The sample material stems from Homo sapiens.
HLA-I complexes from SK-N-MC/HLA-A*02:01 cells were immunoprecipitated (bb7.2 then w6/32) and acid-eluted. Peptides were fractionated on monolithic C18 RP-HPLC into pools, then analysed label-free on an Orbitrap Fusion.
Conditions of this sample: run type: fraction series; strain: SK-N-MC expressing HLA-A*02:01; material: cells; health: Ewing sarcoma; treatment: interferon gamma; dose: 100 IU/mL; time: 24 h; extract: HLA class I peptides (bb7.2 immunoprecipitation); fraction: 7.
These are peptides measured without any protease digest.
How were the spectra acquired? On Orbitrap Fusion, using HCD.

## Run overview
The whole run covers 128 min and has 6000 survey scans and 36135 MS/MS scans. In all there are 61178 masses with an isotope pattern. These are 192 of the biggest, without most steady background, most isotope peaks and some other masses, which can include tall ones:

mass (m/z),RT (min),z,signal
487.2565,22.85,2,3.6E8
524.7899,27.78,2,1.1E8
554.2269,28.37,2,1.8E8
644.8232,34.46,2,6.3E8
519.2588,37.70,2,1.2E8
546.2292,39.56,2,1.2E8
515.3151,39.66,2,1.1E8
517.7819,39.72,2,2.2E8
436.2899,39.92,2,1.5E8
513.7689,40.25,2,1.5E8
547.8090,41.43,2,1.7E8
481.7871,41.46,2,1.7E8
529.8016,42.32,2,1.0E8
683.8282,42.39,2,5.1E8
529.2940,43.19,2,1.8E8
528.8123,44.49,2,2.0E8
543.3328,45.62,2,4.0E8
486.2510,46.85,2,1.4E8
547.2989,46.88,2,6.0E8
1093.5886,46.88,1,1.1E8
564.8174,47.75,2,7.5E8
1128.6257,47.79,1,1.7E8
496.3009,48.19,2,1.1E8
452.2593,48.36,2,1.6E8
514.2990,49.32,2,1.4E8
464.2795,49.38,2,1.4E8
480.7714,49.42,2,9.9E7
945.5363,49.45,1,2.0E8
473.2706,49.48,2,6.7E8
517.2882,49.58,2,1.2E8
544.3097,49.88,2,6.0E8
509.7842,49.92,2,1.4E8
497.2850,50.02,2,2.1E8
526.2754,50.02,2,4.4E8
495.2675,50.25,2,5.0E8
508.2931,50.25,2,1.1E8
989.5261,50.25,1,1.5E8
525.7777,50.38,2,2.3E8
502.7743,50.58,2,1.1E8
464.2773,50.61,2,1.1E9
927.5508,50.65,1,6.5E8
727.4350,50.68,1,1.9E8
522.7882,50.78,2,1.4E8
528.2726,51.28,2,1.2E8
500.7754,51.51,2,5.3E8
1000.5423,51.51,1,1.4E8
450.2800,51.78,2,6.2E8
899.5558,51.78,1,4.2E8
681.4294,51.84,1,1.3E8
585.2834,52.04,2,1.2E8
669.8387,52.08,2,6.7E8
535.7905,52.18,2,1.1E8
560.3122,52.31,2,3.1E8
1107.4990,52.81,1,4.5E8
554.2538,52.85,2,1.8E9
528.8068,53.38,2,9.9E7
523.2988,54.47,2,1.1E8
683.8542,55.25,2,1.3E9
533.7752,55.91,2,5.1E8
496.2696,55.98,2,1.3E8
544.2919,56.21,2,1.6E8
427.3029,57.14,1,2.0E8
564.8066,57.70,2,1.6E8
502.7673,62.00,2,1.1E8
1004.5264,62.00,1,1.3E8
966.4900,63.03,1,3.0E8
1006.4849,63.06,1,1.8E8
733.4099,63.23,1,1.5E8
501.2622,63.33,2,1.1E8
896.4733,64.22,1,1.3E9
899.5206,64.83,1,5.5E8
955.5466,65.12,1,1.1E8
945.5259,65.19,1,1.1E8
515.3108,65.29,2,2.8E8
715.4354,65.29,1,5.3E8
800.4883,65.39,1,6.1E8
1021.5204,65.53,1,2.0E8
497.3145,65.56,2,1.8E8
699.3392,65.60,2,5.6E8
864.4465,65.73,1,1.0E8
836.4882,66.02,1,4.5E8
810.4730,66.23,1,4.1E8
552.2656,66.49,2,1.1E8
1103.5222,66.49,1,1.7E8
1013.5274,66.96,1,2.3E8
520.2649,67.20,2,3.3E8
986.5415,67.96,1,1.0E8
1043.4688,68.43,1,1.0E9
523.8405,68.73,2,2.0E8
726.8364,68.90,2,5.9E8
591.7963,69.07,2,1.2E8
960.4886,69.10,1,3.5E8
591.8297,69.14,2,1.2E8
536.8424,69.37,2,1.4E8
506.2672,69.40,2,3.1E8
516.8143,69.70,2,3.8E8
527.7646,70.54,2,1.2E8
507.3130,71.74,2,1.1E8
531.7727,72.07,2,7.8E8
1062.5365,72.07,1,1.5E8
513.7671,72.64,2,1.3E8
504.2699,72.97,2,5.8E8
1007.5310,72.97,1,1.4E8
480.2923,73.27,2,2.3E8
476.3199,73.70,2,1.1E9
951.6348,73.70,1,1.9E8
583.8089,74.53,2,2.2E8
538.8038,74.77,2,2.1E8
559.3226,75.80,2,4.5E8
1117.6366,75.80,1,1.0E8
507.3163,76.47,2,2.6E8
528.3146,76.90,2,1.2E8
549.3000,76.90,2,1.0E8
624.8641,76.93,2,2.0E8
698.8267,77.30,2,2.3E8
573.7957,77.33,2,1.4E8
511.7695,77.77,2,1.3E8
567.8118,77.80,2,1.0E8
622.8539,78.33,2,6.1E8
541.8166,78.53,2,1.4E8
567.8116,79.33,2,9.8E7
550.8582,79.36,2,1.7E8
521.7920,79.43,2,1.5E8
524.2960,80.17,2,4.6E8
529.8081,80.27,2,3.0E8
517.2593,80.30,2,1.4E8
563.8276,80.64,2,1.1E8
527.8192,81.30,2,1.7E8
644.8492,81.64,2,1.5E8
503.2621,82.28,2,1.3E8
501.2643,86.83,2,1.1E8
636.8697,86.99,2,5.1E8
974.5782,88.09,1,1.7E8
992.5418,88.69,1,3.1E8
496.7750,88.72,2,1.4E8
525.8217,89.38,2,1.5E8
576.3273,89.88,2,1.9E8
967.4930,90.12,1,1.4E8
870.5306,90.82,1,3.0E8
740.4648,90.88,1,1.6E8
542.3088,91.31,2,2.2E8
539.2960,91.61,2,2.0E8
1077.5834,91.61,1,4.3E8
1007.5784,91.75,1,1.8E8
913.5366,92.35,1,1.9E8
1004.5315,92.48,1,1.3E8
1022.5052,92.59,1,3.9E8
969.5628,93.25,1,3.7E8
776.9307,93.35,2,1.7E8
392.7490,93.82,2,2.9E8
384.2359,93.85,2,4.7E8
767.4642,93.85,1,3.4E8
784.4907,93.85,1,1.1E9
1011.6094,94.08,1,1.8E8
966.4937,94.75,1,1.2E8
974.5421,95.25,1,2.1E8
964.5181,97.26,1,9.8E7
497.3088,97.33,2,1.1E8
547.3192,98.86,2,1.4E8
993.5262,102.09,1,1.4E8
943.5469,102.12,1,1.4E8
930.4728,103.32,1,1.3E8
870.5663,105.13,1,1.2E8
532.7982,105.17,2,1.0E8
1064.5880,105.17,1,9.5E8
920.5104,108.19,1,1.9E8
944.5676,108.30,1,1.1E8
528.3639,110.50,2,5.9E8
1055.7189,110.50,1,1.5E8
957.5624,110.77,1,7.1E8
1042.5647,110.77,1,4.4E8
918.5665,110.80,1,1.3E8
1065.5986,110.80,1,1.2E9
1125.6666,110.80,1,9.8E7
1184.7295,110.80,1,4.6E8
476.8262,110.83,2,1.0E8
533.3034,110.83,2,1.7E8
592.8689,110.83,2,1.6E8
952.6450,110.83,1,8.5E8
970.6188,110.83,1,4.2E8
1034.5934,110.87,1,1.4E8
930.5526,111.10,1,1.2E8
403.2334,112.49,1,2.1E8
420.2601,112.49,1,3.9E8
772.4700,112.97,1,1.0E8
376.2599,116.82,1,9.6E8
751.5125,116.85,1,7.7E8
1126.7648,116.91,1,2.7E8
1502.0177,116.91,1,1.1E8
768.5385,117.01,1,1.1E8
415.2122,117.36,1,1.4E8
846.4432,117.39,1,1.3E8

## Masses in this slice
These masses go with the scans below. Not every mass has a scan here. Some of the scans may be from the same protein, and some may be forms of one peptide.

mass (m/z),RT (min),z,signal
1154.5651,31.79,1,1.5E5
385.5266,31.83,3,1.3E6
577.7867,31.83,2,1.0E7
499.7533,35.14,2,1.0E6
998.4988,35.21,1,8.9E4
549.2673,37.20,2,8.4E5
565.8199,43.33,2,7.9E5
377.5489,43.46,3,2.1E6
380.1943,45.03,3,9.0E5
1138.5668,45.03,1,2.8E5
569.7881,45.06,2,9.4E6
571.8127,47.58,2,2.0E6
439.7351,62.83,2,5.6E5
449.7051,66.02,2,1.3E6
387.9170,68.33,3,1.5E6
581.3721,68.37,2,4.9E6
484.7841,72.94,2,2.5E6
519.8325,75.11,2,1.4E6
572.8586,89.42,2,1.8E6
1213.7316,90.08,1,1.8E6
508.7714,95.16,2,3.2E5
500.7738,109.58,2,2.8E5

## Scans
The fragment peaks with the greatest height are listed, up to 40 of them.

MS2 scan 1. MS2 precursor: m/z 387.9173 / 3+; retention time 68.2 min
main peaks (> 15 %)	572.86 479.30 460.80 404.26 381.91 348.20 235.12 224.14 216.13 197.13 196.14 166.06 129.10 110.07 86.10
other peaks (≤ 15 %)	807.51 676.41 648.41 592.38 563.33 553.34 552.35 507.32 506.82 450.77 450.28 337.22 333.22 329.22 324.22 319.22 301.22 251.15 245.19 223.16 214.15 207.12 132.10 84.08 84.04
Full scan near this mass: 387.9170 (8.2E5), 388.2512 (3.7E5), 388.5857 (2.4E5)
Labelled peaks: imm(Q-NH3) 84.04 | imm(K-NH3) 84.08 | imm(L/I) 86.10 | imm(H) 110.07 | y1 132.10 | int. PH-CO 207.12 | a2 214.15 | int. SK 216.13 | int. HI-CO 223.16 | b2-H2O 224.14 | int. PH 235.12 | y2 245.19 | int. HI 251.15 | int. ISK 329.22 | b6-H2O++ 333.22 | b3-H2O 337.22 | int. IPH 348.20 | p-H2O+++ 381.91 | y7++ 404.26 | b8-H2O++ 450.28 | b8-NH3++ 450.77 | y8++ 460.80 | y4 479.30 | b9-H2O++ 506.82 | b9-NH3++ 507.32 | b5-H2O 552.35 | b5-NH3 553.34 | y5 592.38 | y7 807.51
Sequences that fit:
- QLISKIPHIL [99%]

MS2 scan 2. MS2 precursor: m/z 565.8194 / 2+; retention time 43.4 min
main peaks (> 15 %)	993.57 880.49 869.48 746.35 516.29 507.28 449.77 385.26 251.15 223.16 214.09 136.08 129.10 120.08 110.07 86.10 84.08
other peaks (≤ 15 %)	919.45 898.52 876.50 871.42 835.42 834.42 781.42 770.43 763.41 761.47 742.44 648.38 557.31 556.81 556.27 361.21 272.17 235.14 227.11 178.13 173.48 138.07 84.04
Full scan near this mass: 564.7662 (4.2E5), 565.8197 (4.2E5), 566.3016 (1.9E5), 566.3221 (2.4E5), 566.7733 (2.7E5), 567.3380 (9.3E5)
Labelled peaks: imm(K-NH3) 84.08 | imm(L/I) 86.10 | imm(H) 110.07 | imm(Y) 136.08 | a2 223.16 | b2 251.15 | y3 361.21 | b7++ 449.77 | b8++ 507.28 | p-H2O++ 556.81 | p-NH3++ 557.31 | a6 742.44 | b6 770.43 | y7 880.49 | b7 898.52 | y8 993.57
Sequences that fit:
- HLSRYLKDV [99%]

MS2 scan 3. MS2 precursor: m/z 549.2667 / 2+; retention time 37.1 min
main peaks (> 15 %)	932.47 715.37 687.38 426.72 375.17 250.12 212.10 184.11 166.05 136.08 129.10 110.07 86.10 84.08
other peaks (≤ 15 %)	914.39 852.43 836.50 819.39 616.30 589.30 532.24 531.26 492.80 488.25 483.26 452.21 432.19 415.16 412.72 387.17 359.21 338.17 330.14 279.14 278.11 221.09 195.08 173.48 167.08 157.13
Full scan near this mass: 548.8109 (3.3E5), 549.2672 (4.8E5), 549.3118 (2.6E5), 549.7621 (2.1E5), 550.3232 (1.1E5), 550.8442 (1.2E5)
Labelled peaks: imm(K-NH3) 84.08 | imm(L/I) 86.10 | y1 166.05 | y2 279.14 | b3 359.21 | b4 488.25 | b5 589.30 | b7 819.39 | b8 932.47
Sequences that fit:
- KMVETTELM[Oxidation] [99%]

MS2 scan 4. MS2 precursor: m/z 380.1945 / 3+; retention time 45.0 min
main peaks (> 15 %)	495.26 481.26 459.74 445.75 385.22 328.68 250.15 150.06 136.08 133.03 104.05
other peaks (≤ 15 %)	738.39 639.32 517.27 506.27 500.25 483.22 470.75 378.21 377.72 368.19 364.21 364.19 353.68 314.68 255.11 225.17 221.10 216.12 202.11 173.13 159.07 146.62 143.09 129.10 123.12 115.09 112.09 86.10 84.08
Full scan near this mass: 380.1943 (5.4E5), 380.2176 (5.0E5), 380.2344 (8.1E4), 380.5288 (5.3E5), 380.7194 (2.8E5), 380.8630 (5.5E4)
Labelled peaks: imm(L/I) 86.10 | imm(M) 104.05 | imm(R-NH3) 112.09 | imm(Y) 136.08 | y1 150.06 | y2 221.10 | b5++ 328.68 | b3-NH3 368.19 | b6++ 378.21 | b3 385.22 | b7++ 459.74 | b8++ 495.26 | b4 500.25 | b6-NH3 738.39
Sequences that fit:
- RLDDRVYAM [99%]

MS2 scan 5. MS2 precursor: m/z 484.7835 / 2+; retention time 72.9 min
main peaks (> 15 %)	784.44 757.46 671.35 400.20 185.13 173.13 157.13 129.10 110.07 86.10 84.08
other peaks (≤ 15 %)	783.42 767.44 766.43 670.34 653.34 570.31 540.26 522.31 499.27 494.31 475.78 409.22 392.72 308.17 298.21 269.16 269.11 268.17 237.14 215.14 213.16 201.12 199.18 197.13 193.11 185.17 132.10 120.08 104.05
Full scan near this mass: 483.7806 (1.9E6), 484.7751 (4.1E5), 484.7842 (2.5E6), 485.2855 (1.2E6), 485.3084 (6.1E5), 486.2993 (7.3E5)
Labelled peaks: imm(L/I) 86.10 | imm(M) 104.05 | imm(H) 110.07 | y1 132.10 | a2 157.13 | b2 185.13 | int. LT-H2O 197.13 | int. LT 215.14 | int. VH 237.14 | int. HM 269.11 | b3 298.21 | int. AVH 308.17 | y7++ 392.72 | y3 400.20 | int. TAVH 409.22 | p-H2O++ 475.78 | y4 499.27 | y5 570.31 | y6-H2O 653.34 | y6 671.35 | y7-H2O 766.43 | y7 784.44
Sequences that fit:
- AILTAVHMI [95%]

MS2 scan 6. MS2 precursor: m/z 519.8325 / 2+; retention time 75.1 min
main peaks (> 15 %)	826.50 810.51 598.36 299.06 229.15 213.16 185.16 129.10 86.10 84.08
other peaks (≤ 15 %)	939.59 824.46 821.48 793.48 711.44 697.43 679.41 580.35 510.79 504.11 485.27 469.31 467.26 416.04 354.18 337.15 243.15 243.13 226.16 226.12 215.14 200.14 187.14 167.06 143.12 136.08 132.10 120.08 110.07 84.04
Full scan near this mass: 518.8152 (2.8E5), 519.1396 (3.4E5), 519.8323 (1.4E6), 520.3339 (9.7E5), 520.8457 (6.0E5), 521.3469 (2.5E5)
Labelled peaks: imm(E-H2O) 84.04 | imm(K-NH3) 84.08 | imm(L/I) 86.10 | y1 132.10 | a2 185.16 | b2 213.16 | b4-H2O++ 226.16 | y2 229.15 | b4 469.31 | int. VKQE 485.27 | b5-H2O 580.35 | b5 598.36 | b6-H2O 679.41 | b6 697.43 | b7-NH3 793.48 | b7 810.51 | y7 826.50
Sequences that fit:
- IVKQEVLPL [90%]

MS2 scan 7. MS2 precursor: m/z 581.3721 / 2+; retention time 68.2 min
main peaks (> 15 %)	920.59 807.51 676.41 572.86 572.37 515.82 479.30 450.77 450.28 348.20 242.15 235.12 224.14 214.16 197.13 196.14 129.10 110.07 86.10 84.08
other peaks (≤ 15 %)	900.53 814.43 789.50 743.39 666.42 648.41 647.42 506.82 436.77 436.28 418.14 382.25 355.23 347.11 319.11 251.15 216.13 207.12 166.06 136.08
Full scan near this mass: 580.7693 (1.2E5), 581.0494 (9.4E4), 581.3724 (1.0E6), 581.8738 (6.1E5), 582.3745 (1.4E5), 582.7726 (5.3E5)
Labelled peaks: imm(K-NH3) 84.08 | imm(L/I) 86.10 | imm(H) 110.07 | int. PH-CO 207.12 | a2 214.16 | int. SK 216.13 | b2-H2O 224.14 | int. PH 235.12 | b2 242.15 | int. HI 251.15 | int. IPH 348.20 | b3 355.23 | y3 382.25 | b8-H2O++ 450.28 | b8-NH3++ 450.77 | y4 479.30 | b9-H2O++ 506.82 | b9++ 515.82 | p-H2O++ 572.37 | p-NH3++ 572.86 | b6-NH3 666.42 | y7-H2O 789.50 | y7 807.51 | b8-NH3 900.53 | y8 920.59
Sequences that fit:
- QLISKIPHIL [99%]

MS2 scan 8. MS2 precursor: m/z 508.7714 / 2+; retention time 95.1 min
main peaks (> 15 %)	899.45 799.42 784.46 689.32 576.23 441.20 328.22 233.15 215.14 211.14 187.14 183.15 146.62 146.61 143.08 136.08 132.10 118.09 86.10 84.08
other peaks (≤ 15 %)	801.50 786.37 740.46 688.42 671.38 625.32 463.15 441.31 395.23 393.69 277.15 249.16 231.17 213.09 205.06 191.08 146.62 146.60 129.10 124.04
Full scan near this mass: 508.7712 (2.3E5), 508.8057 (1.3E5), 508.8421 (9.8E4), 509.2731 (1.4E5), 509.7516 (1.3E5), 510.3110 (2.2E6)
Labelled peaks: imm(L/I) 86.10 | y1 118.09 | int. IP-CO 183.15 | b2 205.06 | int. IP 211.14 | y2 231.17 | y3 328.22 | y4 441.31 | b4 463.15 | b5 576.23 | b6-CH4SO 625.32 | b6 689.32 | b7 786.37 | b8 899.45
Sequences that fit:
- GM[Oxidation]EELIPLV [95%]

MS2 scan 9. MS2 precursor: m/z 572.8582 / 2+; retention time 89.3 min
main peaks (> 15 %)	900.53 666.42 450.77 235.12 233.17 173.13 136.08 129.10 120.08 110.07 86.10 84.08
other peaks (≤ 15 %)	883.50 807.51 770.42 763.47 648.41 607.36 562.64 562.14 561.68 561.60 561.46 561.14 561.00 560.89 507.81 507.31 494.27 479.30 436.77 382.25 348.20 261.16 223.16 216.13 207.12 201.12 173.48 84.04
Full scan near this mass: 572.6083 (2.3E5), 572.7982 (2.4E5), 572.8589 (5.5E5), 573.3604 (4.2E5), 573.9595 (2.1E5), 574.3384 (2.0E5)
Compared with scan 7, this peptide measures about 17.03 Da lighter. The peaks in common include that scan's y3, y4 and y7. Moved by the same mass, divided by the ion's charge: scan 7's b9++ to 507.31.
Labelled peaks: a1 84.04 | imm(K-NH3) 84.08 | imm(L/I) 86.10 | imm(H) 110.07 | int. IPH 348.20 | y3 382.25 | b8++ 450.77 | y4 479.30 | b9++ 507.31 | b9++ M+1 507.81 | b6-H2O 648.41 | b6 666.42 | b7 763.47 | y7 807.51 | b8-NH3 883.50 | b8 900.53
Sequences that fit:
- [Gln->pyro-Glu]-QLISKIPHIL [99%]

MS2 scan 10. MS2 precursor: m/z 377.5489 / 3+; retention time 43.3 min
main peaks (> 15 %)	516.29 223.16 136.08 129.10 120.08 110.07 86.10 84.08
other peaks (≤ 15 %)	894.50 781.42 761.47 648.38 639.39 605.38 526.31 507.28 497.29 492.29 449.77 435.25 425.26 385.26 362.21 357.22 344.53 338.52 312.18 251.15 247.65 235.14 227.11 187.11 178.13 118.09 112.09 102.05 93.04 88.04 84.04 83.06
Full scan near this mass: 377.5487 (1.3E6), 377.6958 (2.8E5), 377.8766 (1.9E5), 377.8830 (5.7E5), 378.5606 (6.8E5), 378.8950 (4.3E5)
Same neutral mass as scan 2, in a different charge state and at about the same time. Recurring here: that scan's b2, b7++ and b8++.
Labelled peaks: imm(K-NH3) 84.08 | imm(L/I) 86.10 | imm(D) 88.04 | imm(H) 110.07 | imm(R-NH3) 112.09 | y1 118.09 | imm(Y) 136.08 | a2 223.16 | b4++ 247.65 | b2 251.15 | int. LSR 357.22 | b7++ 449.77 | y8++ 497.29 | b8++ 507.28
Sequences that fit:
- HLSRYLKDV [99%]

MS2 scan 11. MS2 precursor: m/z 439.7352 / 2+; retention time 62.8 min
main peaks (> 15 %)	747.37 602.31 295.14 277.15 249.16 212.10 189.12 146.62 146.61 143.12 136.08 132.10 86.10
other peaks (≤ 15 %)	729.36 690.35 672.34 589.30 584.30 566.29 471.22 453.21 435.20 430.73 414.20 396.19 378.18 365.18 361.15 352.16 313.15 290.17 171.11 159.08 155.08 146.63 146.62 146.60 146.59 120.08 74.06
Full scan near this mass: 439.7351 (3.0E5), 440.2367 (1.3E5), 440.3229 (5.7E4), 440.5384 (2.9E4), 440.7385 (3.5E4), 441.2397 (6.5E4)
Labelled peaks: imm(T) 74.06 | imm(L/I) 86.10 | y1 132.10 | imm(Y) 136.08 | b2 155.08 | int. GT 159.08 | y2-H2O 171.11 | y2 189.12 | b3 212.10 | int. IY-CO 249.16 | int. IY 277.15 | b4-H2O 295.14 | b4 313.15 | b5-H2O 396.19 | b5 414.20 | p-H2O++ 430.73 | b7-H2O 672.34 | b7 690.35 | b8-H2O 729.36 | b8 747.37
Sequences that fit:
- PGGTTIYGL [65%]
- YLPGGTTGL [25%]
Another sequence also explains some of the peaks.

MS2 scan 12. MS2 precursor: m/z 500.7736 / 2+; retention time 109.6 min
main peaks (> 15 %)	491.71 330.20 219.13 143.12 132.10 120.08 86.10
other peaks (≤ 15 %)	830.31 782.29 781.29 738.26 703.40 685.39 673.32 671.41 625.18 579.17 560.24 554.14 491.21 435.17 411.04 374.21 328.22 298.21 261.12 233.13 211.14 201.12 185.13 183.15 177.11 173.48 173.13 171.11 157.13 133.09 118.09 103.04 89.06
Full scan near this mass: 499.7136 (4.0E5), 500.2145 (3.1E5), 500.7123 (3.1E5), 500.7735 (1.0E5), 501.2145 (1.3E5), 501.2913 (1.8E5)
Labelled peaks: imm(L/I) 86.10 | y1 118.09 | y3 328.22 | b5 560.24 | b6 673.32
Sequences that fit:
- GMEELIPLV [45%]
- none of these [55%]

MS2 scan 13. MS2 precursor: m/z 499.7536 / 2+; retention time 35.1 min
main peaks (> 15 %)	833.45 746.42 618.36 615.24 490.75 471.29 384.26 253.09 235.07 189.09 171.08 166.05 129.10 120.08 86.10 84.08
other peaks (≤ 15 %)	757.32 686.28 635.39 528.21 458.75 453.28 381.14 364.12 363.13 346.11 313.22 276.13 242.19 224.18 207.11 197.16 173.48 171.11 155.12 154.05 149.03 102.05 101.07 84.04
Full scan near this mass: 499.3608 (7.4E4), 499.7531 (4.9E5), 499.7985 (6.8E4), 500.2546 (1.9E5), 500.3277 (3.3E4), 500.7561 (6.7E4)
Labelled peaks: imm(Q-NH3) 84.04 | imm(K-NH3) 84.08 | imm(L/I) 86.10 | imm(Q) 101.07 | y1-CH4SO 102.05 | imm(F) 120.08 | y1 166.05 | y2-CH4SO 189.09 | b2-H2O 224.18 | y2-H2O 235.07 | b2 242.19 | y2 253.09 | int. FQ 276.13 | b3 313.22 | y3-H2O 363.13 | y3-NH3 364.12 | y3 381.14 | b4 384.26 | b5-H2O 453.28 | b5 471.29 | p-H2O++ 490.75 | y4 528.21 | y5 615.24 | b6 618.36 | y6 686.28 | b7 746.42 | y7 757.32 | b8 833.45
Sequences that fit:
- KLAASFQSM[Oxidation] [99%]

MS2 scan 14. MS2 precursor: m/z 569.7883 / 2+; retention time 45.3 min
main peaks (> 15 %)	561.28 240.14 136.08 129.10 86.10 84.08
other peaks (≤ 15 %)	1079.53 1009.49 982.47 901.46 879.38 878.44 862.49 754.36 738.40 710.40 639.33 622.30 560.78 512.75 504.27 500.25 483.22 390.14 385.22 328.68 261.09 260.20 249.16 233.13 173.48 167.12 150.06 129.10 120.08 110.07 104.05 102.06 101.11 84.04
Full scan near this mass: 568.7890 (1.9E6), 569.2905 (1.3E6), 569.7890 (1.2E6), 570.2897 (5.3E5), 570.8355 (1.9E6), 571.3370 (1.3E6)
Same neutral mass as scan 4, in a different charge state and at about the same time. Shared peaks include scan 4's b3, b4, b5++ and y1.
Labelled peaks: imm(L/I) 86.10 | imm(M) 104.05 | imm(Y) 136.08 | y1 150.06 | b5++ 328.68 | b3 385.22 | b4 500.25 | p-H2O++ 560.78 | p-NH3++ 561.28 | y5 639.33 | b6-NH3 738.40 | y6 754.36 | b7-NH3 901.46 | y8 982.47
Sequences that fit:
- RLDDRVYAM [99%]

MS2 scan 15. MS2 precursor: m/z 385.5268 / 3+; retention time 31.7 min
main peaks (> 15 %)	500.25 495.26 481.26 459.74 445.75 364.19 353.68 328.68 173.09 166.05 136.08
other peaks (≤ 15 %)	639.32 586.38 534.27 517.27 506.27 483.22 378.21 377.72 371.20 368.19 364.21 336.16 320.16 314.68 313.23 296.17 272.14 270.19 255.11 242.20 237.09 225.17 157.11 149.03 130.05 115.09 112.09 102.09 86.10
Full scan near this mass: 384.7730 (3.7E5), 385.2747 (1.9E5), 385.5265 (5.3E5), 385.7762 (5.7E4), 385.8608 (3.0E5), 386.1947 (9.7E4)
Compared with scan 14, this peptide measures about 16.00 Da heavier. Shared peaks include that scan's b4 and b5++. Shifted by that mass: that scan's y1 to 166.05.
Labelled peaks: imm(L/I) 86.10 | imm(R-NH3) 112.09 | imm(Y) 136.08 | y1 166.05 | y2-CH4SO 173.09 | y2 237.09 | a2 242.20 | b2 270.19 | int. DR 272.14 | b5-NH3++ 320.16 | b5++ 328.68 | y3-CH4SO 336.16 | p-CH4SO+++ 364.19 | b3-NH3 368.19 | int. DRV 371.20 | b6++ 378.21 | b7++ 459.74 | b4-NH3 483.22 | b8++ 495.26 | b4 500.25 | int. DRVY 534.27 | b5-NH3 639.32
Sequences that fit:
- RLDDRVYAM[Oxidation] [99%]

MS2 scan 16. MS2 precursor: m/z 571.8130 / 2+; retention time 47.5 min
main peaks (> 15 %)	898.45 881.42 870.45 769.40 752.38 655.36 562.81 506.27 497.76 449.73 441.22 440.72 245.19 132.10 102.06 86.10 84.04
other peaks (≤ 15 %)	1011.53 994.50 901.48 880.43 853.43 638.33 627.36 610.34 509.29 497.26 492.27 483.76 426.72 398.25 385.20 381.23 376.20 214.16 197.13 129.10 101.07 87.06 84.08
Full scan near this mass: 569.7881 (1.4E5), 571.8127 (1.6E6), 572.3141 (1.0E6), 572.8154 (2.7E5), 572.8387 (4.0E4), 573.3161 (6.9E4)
Labelled peaks: imm(E-H2O) 84.04 | imm(L/I) 86.10 | imm(N) 87.06 | a1 101.07 | imm(E) 102.06 | y1 132.10 | a2 214.16 | y2 245.19 | b6-H2O++ 376.20 | b3-NH3 381.23 | b6++ 385.20 | b3 398.25 | b7-H2O++ 440.72 | b7-NH3++ 441.22 | b7++ 449.73 | b8-H2O++ 497.26 | b8-NH3++ 497.76 | b8++ 506.27 | b4-H2O 509.29 | p-H2O++ 562.81 | a5 627.36 | b5-NH3 638.33 | b5 655.36 | b6-NH3 752.38 | b6 769.40 | a7 870.45 | b7-H2O 880.43 | b7-NH3 881.42 | b7 898.45 | y7 901.48 | b8-NH3 994.50 | b8 1011.53
Sequences that fit:
- QLREQNELI [55%]
- QLRQENELL [35%]
Another sequence also explains some of the peaks.

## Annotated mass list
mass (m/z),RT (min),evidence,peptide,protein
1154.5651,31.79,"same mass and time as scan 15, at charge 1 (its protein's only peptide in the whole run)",RLDDRVYAM[Oxidation],SEC24B (rests on one peptide)
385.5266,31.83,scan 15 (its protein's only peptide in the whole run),RLDDRVYAM[Oxidation],SEC24B (rests on one peptide)
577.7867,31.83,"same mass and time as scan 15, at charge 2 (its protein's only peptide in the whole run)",RLDDRVYAM[Oxidation],SEC24B (rests on one peptide)
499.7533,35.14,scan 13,KLAASFQSM[Oxidation],RRAGA (or a close relative)
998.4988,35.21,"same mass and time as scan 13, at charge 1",KLAASFQSM[Oxidation],RRAGA (or a close relative)
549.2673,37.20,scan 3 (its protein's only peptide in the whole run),KMVETTELM[Oxidation],CENPQ (rests on one peptide)
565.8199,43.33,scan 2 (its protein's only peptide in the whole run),HLSRYLKDV,NCLN (rests on one peptide)
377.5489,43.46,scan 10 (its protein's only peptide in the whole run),HLSRYLKDV,NCLN (rests on one peptide)
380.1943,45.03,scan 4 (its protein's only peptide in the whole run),RLDDRVYAM,SEC24B (rests on one peptide)
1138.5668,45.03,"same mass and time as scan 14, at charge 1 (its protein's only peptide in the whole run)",RLDDRVYAM,SEC24B (rests on one peptide)
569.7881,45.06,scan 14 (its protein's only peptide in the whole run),RLDDRVYAM,SEC24B (rests on one peptide)
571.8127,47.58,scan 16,QLREQNELI (uncertain),-
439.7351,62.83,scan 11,PGGTTIYGL (uncertain),-
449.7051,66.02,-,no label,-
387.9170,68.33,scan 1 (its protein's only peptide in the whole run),QLISKIPHIL,EIF5 (rests on one peptide)
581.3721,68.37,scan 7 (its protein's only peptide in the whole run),QLISKIPHIL,EIF5 (rests on one peptide)
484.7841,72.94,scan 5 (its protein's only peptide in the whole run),AILTAVHMI,AP1G2 (rests on one peptide)
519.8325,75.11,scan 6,IVKQEVLPL,-
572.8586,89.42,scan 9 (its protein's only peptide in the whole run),[Gln->pyro-Glu]-QLISKIPHIL,EIF5 (rests on one peptide)
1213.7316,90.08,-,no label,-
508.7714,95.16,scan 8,GM[Oxidation]EELIPLV,DNM2
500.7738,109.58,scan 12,GMEELIPLV (only a guess),"DNM2, if the peptide is right"